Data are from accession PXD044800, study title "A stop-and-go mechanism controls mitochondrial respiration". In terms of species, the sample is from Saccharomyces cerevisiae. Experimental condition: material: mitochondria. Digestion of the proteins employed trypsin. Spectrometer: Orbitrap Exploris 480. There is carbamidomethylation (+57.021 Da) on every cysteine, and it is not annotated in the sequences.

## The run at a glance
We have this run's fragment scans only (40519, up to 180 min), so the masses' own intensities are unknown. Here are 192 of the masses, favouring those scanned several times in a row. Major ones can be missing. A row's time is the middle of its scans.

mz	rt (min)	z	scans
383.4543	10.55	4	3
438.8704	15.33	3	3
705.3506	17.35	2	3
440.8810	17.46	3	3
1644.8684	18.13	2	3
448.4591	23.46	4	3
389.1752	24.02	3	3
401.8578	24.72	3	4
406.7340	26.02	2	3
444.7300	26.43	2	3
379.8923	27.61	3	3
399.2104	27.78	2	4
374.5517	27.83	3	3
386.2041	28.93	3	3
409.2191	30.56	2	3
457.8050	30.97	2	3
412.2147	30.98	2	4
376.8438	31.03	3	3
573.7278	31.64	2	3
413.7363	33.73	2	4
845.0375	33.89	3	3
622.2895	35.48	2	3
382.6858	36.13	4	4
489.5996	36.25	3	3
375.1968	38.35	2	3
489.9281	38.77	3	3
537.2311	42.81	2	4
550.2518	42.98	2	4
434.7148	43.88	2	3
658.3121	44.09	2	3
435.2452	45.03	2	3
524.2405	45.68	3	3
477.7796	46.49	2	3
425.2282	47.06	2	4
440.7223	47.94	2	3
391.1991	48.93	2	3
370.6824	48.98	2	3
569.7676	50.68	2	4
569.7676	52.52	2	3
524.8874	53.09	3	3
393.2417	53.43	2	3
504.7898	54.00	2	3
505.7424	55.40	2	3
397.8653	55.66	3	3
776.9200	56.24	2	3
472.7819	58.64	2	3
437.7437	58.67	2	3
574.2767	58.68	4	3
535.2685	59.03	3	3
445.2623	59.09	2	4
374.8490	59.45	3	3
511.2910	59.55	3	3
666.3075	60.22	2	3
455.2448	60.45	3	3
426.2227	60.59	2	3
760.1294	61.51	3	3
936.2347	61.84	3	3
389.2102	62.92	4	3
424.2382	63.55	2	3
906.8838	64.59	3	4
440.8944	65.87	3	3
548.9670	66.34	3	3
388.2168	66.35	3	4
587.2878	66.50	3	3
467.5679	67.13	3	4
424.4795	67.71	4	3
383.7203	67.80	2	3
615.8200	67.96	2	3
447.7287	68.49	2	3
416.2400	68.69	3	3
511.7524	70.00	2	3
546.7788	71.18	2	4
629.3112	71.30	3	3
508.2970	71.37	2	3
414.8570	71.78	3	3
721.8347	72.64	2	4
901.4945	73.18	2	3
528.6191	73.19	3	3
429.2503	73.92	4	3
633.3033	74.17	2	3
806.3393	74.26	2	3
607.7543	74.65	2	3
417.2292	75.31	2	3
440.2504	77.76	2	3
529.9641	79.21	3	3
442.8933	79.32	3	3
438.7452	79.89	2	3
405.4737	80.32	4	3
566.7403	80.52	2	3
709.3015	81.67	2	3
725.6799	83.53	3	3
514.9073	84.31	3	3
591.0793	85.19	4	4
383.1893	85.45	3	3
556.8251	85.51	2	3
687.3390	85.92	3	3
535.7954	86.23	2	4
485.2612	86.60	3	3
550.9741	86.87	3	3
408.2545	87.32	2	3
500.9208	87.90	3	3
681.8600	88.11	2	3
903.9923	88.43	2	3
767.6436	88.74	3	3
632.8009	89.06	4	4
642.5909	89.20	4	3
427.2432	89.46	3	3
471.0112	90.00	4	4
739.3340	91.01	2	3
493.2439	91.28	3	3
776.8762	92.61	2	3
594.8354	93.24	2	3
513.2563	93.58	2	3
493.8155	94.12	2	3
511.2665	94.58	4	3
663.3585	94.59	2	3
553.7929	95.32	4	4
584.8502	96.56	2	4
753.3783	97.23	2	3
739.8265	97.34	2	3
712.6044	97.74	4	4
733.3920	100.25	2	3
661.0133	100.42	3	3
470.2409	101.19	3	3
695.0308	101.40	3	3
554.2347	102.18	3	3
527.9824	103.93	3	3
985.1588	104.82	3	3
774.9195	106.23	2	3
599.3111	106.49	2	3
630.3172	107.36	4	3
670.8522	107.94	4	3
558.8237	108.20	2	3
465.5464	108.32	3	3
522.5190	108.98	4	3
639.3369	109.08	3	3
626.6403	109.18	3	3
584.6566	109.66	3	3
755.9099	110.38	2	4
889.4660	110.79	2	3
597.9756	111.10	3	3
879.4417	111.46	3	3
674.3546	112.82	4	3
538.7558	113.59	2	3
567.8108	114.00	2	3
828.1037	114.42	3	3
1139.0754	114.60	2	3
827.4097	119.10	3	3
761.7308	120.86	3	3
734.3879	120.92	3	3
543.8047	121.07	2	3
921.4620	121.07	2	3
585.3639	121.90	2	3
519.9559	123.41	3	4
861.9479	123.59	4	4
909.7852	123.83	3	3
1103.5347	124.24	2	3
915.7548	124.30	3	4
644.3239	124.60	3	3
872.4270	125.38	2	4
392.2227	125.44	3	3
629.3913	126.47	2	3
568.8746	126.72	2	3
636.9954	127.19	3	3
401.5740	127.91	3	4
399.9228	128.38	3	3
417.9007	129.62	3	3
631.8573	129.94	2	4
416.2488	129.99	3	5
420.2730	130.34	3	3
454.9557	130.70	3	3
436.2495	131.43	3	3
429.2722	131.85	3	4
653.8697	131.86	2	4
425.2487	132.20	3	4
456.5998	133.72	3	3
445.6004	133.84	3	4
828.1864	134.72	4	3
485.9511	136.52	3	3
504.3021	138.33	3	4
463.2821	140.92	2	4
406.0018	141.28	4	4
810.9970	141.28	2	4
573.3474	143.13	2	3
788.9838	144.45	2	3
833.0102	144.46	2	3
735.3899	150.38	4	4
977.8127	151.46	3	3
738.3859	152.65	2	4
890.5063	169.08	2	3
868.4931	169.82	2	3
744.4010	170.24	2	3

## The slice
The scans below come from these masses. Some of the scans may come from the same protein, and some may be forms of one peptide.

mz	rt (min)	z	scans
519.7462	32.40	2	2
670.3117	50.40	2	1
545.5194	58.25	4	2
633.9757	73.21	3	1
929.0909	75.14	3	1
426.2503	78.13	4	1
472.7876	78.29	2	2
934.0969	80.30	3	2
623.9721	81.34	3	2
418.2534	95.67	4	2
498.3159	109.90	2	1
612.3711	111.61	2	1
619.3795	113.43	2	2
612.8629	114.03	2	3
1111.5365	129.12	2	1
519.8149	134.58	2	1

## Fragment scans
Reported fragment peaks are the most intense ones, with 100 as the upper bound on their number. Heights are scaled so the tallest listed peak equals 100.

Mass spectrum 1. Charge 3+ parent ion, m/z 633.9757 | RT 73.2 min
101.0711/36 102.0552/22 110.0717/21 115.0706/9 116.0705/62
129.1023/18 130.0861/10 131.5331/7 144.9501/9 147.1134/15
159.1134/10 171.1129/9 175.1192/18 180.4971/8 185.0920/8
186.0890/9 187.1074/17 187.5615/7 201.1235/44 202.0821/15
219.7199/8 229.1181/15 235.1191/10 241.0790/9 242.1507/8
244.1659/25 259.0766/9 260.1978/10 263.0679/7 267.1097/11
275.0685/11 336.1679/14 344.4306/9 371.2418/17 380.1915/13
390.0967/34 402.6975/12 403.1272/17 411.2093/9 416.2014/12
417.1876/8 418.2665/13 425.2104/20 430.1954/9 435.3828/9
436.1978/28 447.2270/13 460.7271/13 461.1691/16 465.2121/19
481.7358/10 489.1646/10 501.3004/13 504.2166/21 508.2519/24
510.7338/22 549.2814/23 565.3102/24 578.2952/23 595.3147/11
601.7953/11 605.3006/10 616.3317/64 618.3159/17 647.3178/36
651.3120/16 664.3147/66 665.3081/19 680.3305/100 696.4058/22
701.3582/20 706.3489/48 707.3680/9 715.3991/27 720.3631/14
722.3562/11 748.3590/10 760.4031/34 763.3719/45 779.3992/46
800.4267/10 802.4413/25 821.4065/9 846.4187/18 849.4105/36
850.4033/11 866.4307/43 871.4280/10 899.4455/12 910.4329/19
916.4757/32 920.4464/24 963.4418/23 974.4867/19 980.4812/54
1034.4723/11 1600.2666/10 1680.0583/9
Top candidate: TPHEIQE[+14.0157]ANSVDM[+15.9949]SALK
Probability correct: 90%
Next best: none in contention
Fragment assignments: 147.11 y1, 260.20 y2, 418.27 y4, 565.31 y5, 680.33 y6, 779.40 y7, 866.43 y8, 980.48 y9, 336.17 b3, 465.21 b4, 578.30 b5, 706.35 b6, 849.41 b7, 425.21 b7^2+, 920.45 b8, 460.73 b8^2+, 129.10 y1-H2O, 130.09 y1-NH3, 201.12 y4-NH3^2+, 616.33 y6-CH4SO, 715.40 y7-CH4SO, 916.48 y9-CH4SO, 963.44 y9-NH3, 481.74 y9-H2O^2+, 416.20 b7-H2O^2+, 601.80 b11-H2O^2+, 171.11 a2, 380.19 int. HEI, 508.25 int. HEIQ, 101.07 immonium Q, 102.06 immonium E, 110.07 immonium H

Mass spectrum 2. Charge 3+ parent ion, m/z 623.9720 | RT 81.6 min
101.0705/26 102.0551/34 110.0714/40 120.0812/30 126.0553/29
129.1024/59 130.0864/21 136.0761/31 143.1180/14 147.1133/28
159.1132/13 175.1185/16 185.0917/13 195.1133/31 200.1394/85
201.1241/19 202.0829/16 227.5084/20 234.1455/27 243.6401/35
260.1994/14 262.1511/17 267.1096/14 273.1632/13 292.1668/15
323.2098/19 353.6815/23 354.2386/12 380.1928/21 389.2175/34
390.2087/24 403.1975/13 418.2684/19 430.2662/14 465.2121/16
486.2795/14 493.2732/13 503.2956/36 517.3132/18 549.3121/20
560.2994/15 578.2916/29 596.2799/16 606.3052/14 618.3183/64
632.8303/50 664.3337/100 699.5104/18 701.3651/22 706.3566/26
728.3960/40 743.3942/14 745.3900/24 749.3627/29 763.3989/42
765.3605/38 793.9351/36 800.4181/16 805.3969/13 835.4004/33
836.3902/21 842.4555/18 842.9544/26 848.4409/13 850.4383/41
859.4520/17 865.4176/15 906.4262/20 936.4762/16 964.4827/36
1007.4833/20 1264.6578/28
Compared with scan 1, this peptide measures about 30.01 Da lighter. Recurring here: scan 1's b4, b5, b6, y1, y2 and y4.
Top candidate: TPHEIQEANSVDMSALK
Probability correct: 99%
Next best: none in contention
Fragment assignments: 147.11 y1, 260.20 y2, 418.27 y4, 549.31 y5, 664.33 y6, 763.40 y7, 850.44 y8, 964.48 y9, 465.21 b4, 578.29 b5, 706.36 b6, 353.68 b6^2+, 835.40 b7, 906.43 b8, 129.10 y1-H2O, 130.09 y1-NH3, 201.12 y4-NH3^2+, 745.39 y7-H2O, 380.19 int. HEI, 101.07 immonium Q, 102.06 immonium E, 110.07 immonium H

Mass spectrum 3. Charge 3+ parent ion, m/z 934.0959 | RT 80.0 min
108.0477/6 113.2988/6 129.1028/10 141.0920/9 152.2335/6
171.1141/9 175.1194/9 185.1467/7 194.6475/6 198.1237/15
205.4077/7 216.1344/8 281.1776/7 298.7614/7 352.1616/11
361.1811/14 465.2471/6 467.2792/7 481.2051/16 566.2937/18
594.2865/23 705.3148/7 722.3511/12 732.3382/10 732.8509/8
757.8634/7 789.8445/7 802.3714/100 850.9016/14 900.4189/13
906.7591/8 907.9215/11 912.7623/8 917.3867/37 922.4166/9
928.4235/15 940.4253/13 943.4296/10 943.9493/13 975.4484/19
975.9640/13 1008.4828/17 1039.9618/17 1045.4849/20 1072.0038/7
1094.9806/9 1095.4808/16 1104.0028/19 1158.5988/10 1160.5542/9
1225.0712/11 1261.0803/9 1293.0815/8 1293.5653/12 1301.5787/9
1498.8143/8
Top candidate: TPH[+15.9949]EIQEANSVDM[+15.9949]SALKDPQTDADR
Probability correct: 65%
Next best: TP[+15.9949]HEIQEANSVDM[+15.9949]SALKDPQTDADR 10%
The fragments leave the site open.
Fragment assignments, taking the likeliest candidate: 175.12 y1, 361.18 y3, 705.31 y6, 802.37 y7, 917.39 y8, 1045.48 y9, 732.34 y13^2+, 789.84 y14^2+, 975.45 y18^2+, 1039.96 y19^2+, 1104.00 y20^2+, 1160.55 y21^2+, 1225.07 y22^2+, 1301.58 y23^2+, 352.16 b3, 481.21 b4, 594.29 b5, 722.35 b6, 922.42 b8, 1072.00 y20-CH4SO^2+, 1094.98 y20-H2O^2+, 1095.48 y20-NH3^2+, 1293.08 y23-NH3^2+, 171.11 a2, 566.29 a5, 912.76 parent-CH4SO^3+, 928.42 parent-NH3^3+

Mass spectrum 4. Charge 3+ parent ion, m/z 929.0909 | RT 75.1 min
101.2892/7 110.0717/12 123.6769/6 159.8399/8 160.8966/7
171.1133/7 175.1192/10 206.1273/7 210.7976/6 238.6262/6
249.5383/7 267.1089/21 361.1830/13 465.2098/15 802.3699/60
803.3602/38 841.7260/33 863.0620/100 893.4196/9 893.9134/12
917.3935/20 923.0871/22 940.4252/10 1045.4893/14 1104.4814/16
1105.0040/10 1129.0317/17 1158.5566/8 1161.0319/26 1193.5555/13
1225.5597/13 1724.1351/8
Top candidate: TPHEIQEAN[+0.9840]SVDM[+15.9949]SALKDPQTDADR
Probability correct: 65%
Next best: TPHEIQ[+0.9840]EANSVDM[+15.9949]SALKDPQTDADR 15%
The fragments leave the site open.
Fragment assignments, taking the likeliest candidate: 175.12 y1, 361.18 y3, 802.37 y7, 917.39 y8, 1045.49 y9, 940.43 y17^2+, 1104.48 y20^2+, 1161.03 y21^2+, 1225.56 y22^2+, 863.06 y23^3+, 465.21 b4, 1105.00 b20^2+, 1129.03 y21-CH4SO^2+, 1193.56 y22-CH4SO^2+, 171.11 a2, 923.09 parent-H2O^3+, 267.11 int. HE, 110.07 immonium H

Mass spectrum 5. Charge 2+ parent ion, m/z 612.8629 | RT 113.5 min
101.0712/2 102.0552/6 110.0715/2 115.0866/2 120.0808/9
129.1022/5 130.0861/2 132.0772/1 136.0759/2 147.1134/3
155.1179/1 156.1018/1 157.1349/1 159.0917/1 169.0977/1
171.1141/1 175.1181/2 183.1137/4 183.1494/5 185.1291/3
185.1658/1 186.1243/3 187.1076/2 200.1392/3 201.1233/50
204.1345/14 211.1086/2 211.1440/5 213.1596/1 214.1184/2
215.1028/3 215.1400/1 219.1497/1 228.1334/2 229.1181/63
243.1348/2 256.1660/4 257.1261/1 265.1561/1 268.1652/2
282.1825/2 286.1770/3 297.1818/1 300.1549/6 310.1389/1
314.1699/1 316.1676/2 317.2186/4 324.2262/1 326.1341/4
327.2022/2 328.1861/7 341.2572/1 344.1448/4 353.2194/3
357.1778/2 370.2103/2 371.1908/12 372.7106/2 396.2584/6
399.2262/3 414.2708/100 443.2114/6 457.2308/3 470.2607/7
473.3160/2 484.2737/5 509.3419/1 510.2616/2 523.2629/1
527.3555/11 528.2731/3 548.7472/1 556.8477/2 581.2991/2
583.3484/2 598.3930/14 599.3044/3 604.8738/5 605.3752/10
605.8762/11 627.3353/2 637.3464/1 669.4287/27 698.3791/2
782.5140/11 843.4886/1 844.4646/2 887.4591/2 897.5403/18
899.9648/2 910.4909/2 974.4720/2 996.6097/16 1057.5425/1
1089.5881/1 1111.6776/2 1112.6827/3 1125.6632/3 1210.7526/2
Top candidate: VEVN[+0.9840]LAAIPLGK
Probability correct: 99%
Next best: none in contention
Fragment assignments: 147.11 y1, 204.13 y2, 317.22 y3, 414.27 y4, 527.36 y5, 598.39 y6, 669.43 y7, 782.51 y8, 897.54 y9, 996.61 y10, 229.12 b2, 328.19 b3, 443.21 b4, 627.34 b6, 698.38 b7, 129.10 y1-H2O, 130.09 y1-NH3, 186.12 y2-H2O, 187.11 y2-NH3, 396.26 y4-H2O, 211.11 b2-H2O, 201.12 a2, 157.13 int. LA-CO, 171.11 int. LG, 183.15 int. IP-CO, 185.13 int. LA, 211.14 int. IP, 215.10 int. VN[+0.9840], 256.17 int. LAA, 268.17 int. PLG, 282.18 int. AIP, 300.15 int. N[+0.9840]LA, 324.23 int. IPL, 326.13 int. EVN[+0.9840]-H2O, 344.14 int. EVN[+0.9840], 353.22 int. AAIP, 371.19 int. N[+0.9840]LAA, 399.23 int. VN[+0.9840]LA, 457.23 int. EVN[+0.9840]L, 102.06 immonium E

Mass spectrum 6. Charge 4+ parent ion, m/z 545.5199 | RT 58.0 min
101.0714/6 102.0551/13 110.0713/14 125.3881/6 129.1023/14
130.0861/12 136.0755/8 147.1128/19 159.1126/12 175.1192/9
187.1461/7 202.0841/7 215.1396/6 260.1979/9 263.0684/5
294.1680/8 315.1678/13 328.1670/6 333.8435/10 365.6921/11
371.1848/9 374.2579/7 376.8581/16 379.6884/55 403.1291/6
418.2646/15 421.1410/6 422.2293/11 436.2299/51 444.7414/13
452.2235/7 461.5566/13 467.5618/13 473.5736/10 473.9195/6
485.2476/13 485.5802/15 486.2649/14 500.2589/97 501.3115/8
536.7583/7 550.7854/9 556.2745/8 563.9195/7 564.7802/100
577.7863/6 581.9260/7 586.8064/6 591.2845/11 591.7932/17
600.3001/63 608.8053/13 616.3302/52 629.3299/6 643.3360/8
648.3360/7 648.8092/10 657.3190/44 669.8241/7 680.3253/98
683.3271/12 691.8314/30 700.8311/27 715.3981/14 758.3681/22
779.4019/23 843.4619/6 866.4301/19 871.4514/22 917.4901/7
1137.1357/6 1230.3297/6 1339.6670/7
Against scan 1, this peptide measures about 279.15 Da heavier. The peaks in common include scan 1's y1, y2, y4, y6, y7 and y8. Moved by the same mass, divided by the ion's charge: that scan's b7^2+ to 564.78 (b9^2+ here), b8^2+ to 600.30 (b10^2+ here).
Top candidate: HRTPHEIQEANSVDM[+15.9949]SALK
Probability correct: 99%
Next best: none in contention
Fragment assignments: 147.11 y1, 260.20 y2, 418.26 y4, 680.33 y6, 779.40 y7, 866.43 y8, 294.17 b2, 629.33 b5, 315.17 b5^2+, 758.37 b6, 379.69 b6^2+, 871.45 b7, 436.23 b7^2+, 500.26 b8^2+, 333.84 b8^3+, 564.78 b9^2+, 376.86 b9^3+, 600.30 b10^2+, 657.32 b11^2+, 700.83 b12^2+, 467.56 b12^3+, 129.10 y1-H2O, 130.09 y1-NH3, 616.33 y6-CH4SO, 715.40 y7-CH4SO, 556.27 b9-NH3^2+, 591.28 b10-H2O^2+, 591.79 b10-NH3^2+, 648.81 b11-NH3^2+, 691.83 b12-H2O^2+, 843.46 a7, 202.08 int. NS, 263.07 int. DM[+15.9949], 421.14 int. DM[+15.9949]SA, 101.07 immonium Q, 102.06 immonium E, 110.07 immonium H

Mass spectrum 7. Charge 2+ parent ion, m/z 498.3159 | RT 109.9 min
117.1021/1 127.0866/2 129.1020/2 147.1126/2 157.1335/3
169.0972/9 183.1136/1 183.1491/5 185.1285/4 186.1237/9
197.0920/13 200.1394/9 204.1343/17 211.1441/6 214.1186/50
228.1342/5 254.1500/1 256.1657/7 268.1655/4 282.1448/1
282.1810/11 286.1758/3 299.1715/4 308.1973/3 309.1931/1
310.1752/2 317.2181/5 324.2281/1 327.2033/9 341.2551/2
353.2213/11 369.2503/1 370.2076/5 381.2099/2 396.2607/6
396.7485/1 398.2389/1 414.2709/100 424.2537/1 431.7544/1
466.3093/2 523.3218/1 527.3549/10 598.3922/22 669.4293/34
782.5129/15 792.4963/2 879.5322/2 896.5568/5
Relative to scan 5, the neutral mass is about 229.09 Da lighter. The peaks in common include scan 5's y1, y2, y3, y4, y5, y6, y7 and y8. Shifted by that mass: scan 5's b4 to 214.12 (b2 here), b6 to 398.24 (b4 here).
Top candidate: VNLAAIPLGK
Probability correct: 99%
Next best: none in contention
Fragment assignments: 147.11 y1, 204.13 y2, 317.22 y3, 414.27 y4, 527.35 y5, 598.39 y6, 669.43 y7, 782.51 y8, 896.56 y9, 214.12 b2, 327.20 b3, 398.24 b4, 792.50 b8, 129.10 y1-H2O, 396.26 y4-H2O, 879.53 y9-NH3, 197.09 b2-NH3, 309.19 b3-H2O, 310.18 b3-NH3, 381.21 b4-NH3, 186.12 a2, 157.13 int. LA-CO, 183.15 int. IP-CO, 185.13 int. LA, 200.14 int. NL-CO, 211.14 int. IP, 228.13 int. NL, 256.17 int. LAA, 268.17 int. PLG, 282.18 int. AIP, 299.17 int. NLA, 324.23 int. IPL, 369.25 int. LAAI, 370.21 int. NLAA

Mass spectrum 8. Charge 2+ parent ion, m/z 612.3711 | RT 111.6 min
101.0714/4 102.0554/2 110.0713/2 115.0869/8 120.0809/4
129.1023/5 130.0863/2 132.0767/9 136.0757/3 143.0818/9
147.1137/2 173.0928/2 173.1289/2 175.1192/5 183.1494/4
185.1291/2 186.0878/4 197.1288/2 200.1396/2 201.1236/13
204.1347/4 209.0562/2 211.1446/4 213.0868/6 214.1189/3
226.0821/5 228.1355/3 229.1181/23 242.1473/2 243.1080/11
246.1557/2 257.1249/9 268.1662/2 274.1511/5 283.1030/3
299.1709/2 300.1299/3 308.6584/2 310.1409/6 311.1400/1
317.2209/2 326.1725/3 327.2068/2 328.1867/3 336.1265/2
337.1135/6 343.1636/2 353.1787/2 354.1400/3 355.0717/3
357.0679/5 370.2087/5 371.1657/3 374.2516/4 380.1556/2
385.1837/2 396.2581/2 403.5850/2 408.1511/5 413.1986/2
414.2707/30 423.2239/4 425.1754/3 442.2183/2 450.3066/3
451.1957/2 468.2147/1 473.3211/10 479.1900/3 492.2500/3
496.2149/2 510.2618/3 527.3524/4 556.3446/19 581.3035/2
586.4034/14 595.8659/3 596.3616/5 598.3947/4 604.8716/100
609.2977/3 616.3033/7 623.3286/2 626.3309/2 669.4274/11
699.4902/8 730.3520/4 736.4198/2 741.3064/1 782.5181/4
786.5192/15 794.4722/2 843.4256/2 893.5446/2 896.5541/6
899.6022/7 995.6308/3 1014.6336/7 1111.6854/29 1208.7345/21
Compared with scan 5, this peptide measures about 0.98 Da lighter. Shared peaks include scan 5's y1, y2, y3, y4, y5, y6, y7 and y8. Moved by the same mass: scan 5's y9 to 896.55, y10 to 995.63.
Top candidate: VEVNLAAIPLGK
Probability correct: 99%
Next best: none in contention
Fragment assignments: 147.11 y1, 204.13 y2, 317.22 y3, 414.27 y4, 527.35 y5, 598.39 y6, 669.43 y7, 782.52 y8, 896.55 y9, 995.63 y10, 229.12 b2, 328.19 b3, 129.10 y1-H2O, 130.09 y1-NH3, 396.26 y4-H2O, 201.12 a2, 102.06 immonium E
Probably co-isolated: AANQGALPPDLSLIVKAR, 3+, precursor 612.02. Ions: 143.08 b2, 175.12 y1, 246.16 y2, 257.12 b3, 374.25 y3, 385.18 b4, 473.32 y4, 586.40 y5, 626.33 b7, 699.49 y6, 786.52 y7, 899.60 y8, 1014.63 y9, 1111.69 y10, 1208.73 y11

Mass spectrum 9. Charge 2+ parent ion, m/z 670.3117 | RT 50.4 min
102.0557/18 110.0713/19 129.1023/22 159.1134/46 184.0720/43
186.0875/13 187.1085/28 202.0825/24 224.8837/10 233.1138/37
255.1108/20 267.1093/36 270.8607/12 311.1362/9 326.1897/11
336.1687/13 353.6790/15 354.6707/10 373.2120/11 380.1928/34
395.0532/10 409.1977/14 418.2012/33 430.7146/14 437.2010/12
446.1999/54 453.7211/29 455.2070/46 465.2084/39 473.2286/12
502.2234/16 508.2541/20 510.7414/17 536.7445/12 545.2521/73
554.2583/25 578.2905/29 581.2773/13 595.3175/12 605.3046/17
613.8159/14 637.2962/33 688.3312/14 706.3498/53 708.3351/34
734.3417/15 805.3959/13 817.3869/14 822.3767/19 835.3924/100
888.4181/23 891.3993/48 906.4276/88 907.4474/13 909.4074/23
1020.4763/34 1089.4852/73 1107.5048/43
Relative to scan 2, the neutral mass is about 530.29 Da lighter. Recurring here: scan 2's b4, b5, b6, b6^2+, b7 and b8. Moved by the same mass: that scan's y7 to 233.11 (y2 here).
Top candidate: TPHEIQEANSVD
Probability correct: 99%
Next best: none in contention
Fragment assignments: 233.11 y2, 336.17 b3, 465.21 b4, 578.29 b5, 706.35 b6, 353.68 b6^2+, 835.39 b7, 418.20 b7^2+, 906.43 b8, 453.72 b8^2+, 1020.48 b9, 510.74 b9^2+, 1107.50 b10, 554.26 b10^2+, 688.33 b6-H2O, 817.39 b7-H2O, 409.20 b7-H2O^2+, 888.42 b8-H2O, 502.22 b9-NH3^2+, 1089.49 b10-H2O, 545.25 b10-H2O^2+, 159.11 int. SV-CO, 184.07 int. NS-H2O, 186.09 int. AN, 187.11 int. SV, 202.08 int. NS, 267.11 int. HE, 380.19 int. HEI, 508.25 int. HEIQ, 605.30 int. PHEIQ, 734.34 int. PHEIQE, 102.06 immonium E, 110.07 immonium H

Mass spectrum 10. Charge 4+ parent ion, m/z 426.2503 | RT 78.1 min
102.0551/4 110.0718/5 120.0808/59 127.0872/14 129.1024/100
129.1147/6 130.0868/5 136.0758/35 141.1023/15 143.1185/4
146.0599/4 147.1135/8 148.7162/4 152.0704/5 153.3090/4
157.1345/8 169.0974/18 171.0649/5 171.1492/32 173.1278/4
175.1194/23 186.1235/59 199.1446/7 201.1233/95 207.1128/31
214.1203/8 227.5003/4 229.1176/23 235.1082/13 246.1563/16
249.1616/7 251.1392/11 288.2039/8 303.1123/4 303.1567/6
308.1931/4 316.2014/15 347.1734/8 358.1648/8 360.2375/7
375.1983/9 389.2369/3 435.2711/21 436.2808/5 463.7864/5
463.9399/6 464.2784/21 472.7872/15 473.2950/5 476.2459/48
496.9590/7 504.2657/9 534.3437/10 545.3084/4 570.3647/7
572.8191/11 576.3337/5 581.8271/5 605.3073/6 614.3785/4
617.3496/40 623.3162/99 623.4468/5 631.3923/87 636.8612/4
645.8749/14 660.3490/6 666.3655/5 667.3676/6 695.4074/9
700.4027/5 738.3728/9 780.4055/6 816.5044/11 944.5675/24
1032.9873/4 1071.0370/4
Top candidate: NVVVKW[+31.9898]QGKPVFIR
Probability correct: 90%
Next best: none in contention
Fragment assignments: 175.12 y1, 288.20 y2, 435.27 y3, 534.34 y4, 631.39 y5, 316.20 y5^2+, 816.50 y7, 944.57 y8, 472.79 y8^2+, 581.83 y9^2+, 645.87 y10^2+, 695.41 y11^2+, 463.94 y11^3+, 496.96 y12^3+, 214.12 b2, 464.28 y8-NH3^2+, 186.12 a2, 545.31 int. VVKW[+31.9898], 120.08 immonium F, 129.11 immonium R

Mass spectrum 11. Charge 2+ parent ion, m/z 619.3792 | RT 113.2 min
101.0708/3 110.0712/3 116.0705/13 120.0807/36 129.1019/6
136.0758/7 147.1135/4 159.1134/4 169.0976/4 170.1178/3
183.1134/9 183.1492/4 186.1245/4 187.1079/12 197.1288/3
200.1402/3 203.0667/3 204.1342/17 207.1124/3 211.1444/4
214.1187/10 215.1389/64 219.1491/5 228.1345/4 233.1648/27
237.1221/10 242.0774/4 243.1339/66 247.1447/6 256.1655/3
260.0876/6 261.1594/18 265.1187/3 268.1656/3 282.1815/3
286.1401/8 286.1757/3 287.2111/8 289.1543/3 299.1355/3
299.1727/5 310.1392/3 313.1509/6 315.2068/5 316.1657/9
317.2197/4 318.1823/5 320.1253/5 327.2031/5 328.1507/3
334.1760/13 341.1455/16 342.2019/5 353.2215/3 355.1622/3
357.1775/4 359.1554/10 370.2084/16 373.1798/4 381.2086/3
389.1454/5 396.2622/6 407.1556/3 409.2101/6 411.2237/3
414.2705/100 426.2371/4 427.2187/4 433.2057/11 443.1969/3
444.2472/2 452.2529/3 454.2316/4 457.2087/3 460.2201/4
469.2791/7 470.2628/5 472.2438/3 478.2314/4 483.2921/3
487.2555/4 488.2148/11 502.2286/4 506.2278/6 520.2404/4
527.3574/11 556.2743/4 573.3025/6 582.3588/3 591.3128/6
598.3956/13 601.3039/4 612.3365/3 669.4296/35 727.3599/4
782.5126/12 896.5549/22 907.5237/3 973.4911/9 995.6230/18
Relative to scan 8, the neutral mass is about 14.02 Da heavier. Recurring here: that scan's y3, y4, y5, y6, y7, y8, y9 and y10. Shifted by that mass: that scan's b2 to 243.13, b3 to 342.20.
Top candidate: VE[+14.0157]VNLAAIPLGK
Probability correct: 90%
Next best: none in contention
Fragment assignments: 147.11 y1, 204.13 y2, 317.22 y3, 414.27 y4, 527.36 y5, 598.40 y6, 669.43 y7, 782.51 y8, 896.55 y9, 995.62 y10, 243.13 b2, 342.20 b3, 129.10 y1-H2O, 186.12 y2-H2O, 187.11 y2-NH3, 396.26 y4-H2O, 215.14 a2, 183.15 int. IP-CO, 200.14 int. NL-CO, 211.14 int. IP, 214.12 int. VN, 228.13 int. NL, 256.17 int. LAA, 268.17 int. PLG, 282.18 int. AIP, 299.17 int. NLA, 327.20 int. VNL, 357.18 int. E[+14.0157]VN, 370.21 int. NLAA, 470.26 int. E[+14.0157]VNL

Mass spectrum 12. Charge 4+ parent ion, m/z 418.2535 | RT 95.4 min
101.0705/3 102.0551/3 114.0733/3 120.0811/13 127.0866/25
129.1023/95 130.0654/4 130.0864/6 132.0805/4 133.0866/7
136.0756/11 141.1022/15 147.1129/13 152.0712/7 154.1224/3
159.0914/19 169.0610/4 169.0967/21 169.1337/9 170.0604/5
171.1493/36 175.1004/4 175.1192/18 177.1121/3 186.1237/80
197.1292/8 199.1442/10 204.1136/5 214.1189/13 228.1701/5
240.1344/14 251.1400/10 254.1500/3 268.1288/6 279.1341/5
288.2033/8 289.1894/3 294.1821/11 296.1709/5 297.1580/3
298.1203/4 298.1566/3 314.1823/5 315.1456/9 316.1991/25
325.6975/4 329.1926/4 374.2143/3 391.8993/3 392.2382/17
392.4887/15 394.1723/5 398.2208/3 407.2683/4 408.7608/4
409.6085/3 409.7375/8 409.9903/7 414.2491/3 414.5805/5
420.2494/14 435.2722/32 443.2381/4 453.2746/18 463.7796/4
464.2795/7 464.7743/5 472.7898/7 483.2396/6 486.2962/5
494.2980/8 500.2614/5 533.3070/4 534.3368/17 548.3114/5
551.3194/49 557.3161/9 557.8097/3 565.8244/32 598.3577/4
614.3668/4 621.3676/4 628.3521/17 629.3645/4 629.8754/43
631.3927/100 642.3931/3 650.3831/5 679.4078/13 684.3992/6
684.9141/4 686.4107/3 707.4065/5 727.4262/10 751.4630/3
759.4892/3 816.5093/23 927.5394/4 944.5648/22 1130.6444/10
Against scan 10, the neutral mass is about 31.99 Da lighter. Shared peaks include scan 10's y2, y3, y4, y5, y5^2+, y7, y8 and y8^2+. Moved by the same mass, divided by the ion's charge: scan 10's y9^2+ to 565.82, y10^2+ to 629.88, y11^2+ to 679.41, y11^3+ to 453.27, y12^3+ to 486.30.
Top candidate: NVVVKWQGKPVFIR
Probability correct: 99%
Next best: none in contention
Fragment assignments: 175.12 y1, 288.20 y2, 435.27 y3, 534.34 y4, 631.39 y5, 316.20 y5^2+, 759.49 y6, 816.51 y7, 408.76 y7^2+, 944.56 y8, 472.79 y8^2+, 1130.64 y9, 565.82 y9^2+, 629.88 y10^2+, 420.25 y10^3+, 679.41 y11^2+, 453.27 y11^3+, 486.30 y12^3+, 214.12 b2, 614.37 y5-NH3, 927.54 y8-NH3, 464.28 y8-NH3^2+, 557.32 y9-NH3^2+, 621.37 y10-NH3^2+, 186.12 a2, 169.13 int. PV-CO, 171.15 int. VV-CO, 197.13 int. PV, 199.14 int. VV, 228.17 int. VK, 314.18 int. QGK, 315.15 int. WQ, 414.25 int. VKW, 443.24 int. KWQ, 500.26 int. KWQG, 101.07 immonium Q, 120.08 immonium F, 159.09 immonium W

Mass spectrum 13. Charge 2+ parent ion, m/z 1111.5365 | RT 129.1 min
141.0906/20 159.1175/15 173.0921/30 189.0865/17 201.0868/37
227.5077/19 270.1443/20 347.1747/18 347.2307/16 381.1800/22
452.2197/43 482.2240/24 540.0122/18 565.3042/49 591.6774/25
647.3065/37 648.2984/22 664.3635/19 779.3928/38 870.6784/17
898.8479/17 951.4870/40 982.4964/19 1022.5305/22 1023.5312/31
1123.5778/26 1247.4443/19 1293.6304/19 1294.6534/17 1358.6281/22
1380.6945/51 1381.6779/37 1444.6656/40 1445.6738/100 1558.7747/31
Top candidate: STVETFISSM[+15.9949]TATADVLAM[+31.9898]AK
Probability correct: 90%
Next best: none in contention
Fragment assignments: 381.18 y3, 452.22 y4, 565.30 y5, 664.36 y6, 779.39 y7, 951.49 y9, 1022.53 y10, 1123.58 y11, 1444.67 y14, 189.09 b2, 1293.63 y13-CH4SO, 270.14 b3-H2O, 647.31 b6-H2O

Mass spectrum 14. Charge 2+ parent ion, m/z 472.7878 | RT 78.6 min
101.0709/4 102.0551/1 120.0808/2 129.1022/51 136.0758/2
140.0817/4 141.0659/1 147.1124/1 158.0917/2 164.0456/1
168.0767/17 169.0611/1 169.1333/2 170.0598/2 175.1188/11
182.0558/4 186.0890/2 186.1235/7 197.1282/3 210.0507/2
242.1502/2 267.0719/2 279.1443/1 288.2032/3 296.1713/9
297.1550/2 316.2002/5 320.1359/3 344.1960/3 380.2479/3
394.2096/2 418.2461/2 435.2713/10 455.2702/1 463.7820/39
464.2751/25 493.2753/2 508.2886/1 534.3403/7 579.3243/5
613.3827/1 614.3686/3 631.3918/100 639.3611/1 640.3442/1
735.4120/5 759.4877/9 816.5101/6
Against scan 12, the neutral mass is about 725.42 Da lighter. The peaks in common include scan 12's y1, y2, y3, y4, y5, y5^2+, y6 and y7.
Top candidate: QGKPVFIR
Probability correct: 99%
Next best: none in contention
Fragment assignments: 175.12 y1, 288.20 y2, 435.27 y3, 534.34 y4, 631.39 y5, 316.20 y5^2+, 759.49 y6, 380.25 y6^2+, 816.51 y7, 186.09 b2, 418.25 y3-NH3, 614.37 y5-NH3, 168.08 b2-H2O, 169.06 b2-NH3, 296.17 b3-H2O, 297.16 b3-NH3, 394.21 b4-NH3, 493.28 b5-NH3, 639.36 b6-H2O, 640.34 b6-NH3, 101.07 a1, 158.09 a2, 463.78 parent-H2O^2+, 464.28 parent-NH3^2+, 169.13 int. PV-CO, 186.12 int. GK, 197.13 int. PV, 344.20 int. PVF, 120.08 immonium F

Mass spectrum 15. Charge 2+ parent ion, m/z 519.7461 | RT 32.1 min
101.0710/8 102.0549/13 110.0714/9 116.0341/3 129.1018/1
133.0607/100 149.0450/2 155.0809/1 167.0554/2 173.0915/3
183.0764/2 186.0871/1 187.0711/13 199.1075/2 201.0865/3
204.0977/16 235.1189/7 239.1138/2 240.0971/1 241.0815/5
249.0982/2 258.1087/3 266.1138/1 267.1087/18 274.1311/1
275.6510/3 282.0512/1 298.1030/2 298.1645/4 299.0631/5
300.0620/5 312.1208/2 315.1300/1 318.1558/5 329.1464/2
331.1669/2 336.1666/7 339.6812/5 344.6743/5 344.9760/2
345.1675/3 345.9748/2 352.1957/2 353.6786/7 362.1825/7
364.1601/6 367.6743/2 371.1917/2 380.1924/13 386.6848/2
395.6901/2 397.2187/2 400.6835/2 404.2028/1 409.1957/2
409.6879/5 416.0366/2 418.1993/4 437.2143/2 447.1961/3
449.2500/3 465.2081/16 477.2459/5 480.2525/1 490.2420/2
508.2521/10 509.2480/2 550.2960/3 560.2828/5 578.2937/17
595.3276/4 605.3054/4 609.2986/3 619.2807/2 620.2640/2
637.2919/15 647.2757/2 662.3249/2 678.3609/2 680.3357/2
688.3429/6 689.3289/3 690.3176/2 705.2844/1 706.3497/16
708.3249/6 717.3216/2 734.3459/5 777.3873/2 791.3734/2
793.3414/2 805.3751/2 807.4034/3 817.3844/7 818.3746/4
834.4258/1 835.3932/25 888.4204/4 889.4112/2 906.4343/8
Relative to scan 9, the neutral mass is about 301.13 Da lighter. The peaks in common include scan 9's b3, b4, b5, b6, b6^2+, b7, b7^2+ and b8.
Top candidate: TPHEIQEAN
Probability correct: 99%
Next best: none in contention
Fragment assignments: 133.06 y1, 204.10 y2, 199.11 b2, 336.17 b3, 465.21 b4, 578.29 b5, 706.35 b6, 353.68 b6^2+, 835.39 b7, 418.20 b7^2+, 906.43 b8, 116.03 y1-NH3, 186.09 y2-H2O, 187.07 y2-NH3, 315.13 y3-H2O, 318.16 b3-H2O, 447.20 b4-H2O, 560.28 b5-H2O, 688.34 b6-H2O, 689.33 b6-NH3, 344.67 b6-H2O^2+, 345.17 b6-NH3^2+, 817.38 b7-H2O, 818.37 b7-NH3, 409.20 b7-H2O^2+, 409.69 b7-NH3^2+, 888.42 b8-H2O, 889.41 b8-NH3, 437.21 a4, 550.30 a5, 678.36 a6, 807.40 a7, 173.09 int. EA-CO, 183.08 int. EA-H2O, 201.09 int. EA, 235.12 int. PH, 239.11 int. HE-CO, 240.10 int. QE-H2O, 249.10 int. HE-H2O, 258.11 int. QE, 267.11 int. HE, 329.15 int. QEA, 362.18 int. HEI-H2O, 364.16 int. PHE, 371.19 int. EIQ, 380.19 int. HEI, 477.25 int. PHEI, 508.25 int. HEIQ, 605.31 int. PHEIQ, 734.35 int. PHEIQE, 101.07 immonium Q, 102.05 immonium E, 110.07 immonium H

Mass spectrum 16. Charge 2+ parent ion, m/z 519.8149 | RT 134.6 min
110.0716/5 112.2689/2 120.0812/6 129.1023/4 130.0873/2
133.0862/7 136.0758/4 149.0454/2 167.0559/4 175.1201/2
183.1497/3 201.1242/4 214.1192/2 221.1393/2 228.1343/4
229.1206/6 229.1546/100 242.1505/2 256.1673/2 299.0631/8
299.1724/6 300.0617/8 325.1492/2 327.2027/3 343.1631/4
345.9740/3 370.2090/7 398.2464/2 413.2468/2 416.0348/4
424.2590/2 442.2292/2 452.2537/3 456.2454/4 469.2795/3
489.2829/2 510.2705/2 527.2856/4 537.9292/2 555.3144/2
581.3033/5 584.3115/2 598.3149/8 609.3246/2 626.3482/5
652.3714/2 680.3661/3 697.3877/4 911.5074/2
Top candidate: VEVNLAAIPL
Probability correct: 98%
Next best: none in contention
Fragment assignments: 229.15 y2, 229.12 b2, 442.23 b4, 555.31 b5, 626.35 b6, 697.39 b7, 609.32 b6-NH3, 680.37 b7-NH3, 201.12 a2, 214.12 int. VN, 228.13 int. NL, 256.17 int. LAA, 299.17 int. NLA, 325.15 int. EVN-H2O, 327.20 int. VNL, 343.16 int. EVN, 370.21 int. NLAA, 456.25 int. EVNL

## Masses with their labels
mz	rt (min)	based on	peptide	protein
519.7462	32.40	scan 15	TPHEIQEAN	RIP1
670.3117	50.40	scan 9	TPHEIQEANSVD	RIP1
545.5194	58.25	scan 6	HRTPHEIQEANSVDM[+15.9949]SALK	RIP1
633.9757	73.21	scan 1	TPHEIQE[+14.0157]ANSVDM[+15.9949]SALK	RIP1
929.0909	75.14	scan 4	TPHEIQEAN[+0.9840]SVDM[+15.9949]SALKDPQTDADR (uncertain)	RIP1, if the peptide is right
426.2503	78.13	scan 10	NVVVKW[+31.9898]QGKPVFIR	RIP1
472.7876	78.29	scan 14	QGKPVFIR	RIP1
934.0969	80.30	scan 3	TPH[+15.9949]EIQEANSVDM[+15.9949]SALKDPQTDADR (uncertain)	RIP1, if the peptide is right
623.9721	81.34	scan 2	TPHEIQEANSVDMSALK	RIP1
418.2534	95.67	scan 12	NVVVKWQGKPVFIR	RIP1
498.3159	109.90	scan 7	VNLAAIPLGK	RIP1
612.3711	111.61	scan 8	VEVNLAAIPLGK	RIP1
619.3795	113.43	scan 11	VE[+14.0157]VNLAAIPLGK	RIP1
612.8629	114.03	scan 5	VEVN[+0.9840]LAAIPLGK	RIP1
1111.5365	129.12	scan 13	STVETFISSM[+15.9949]TATADVLAM[+31.9898]AK	RIP1
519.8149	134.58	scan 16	VEVNLAAIPL	RIP1

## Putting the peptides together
- Scans 1, 2, 5, 6, 7, 8, 9, 10, 11, 12, 13, 14, 15 and 16: 10 peptides of Cytochrome b-c1 complex subunit Rieske, mitochondrial (RIP1, P08067). These scans cover residues 73-138 of its 215 residues. Scans 3 and 4 may belong here too.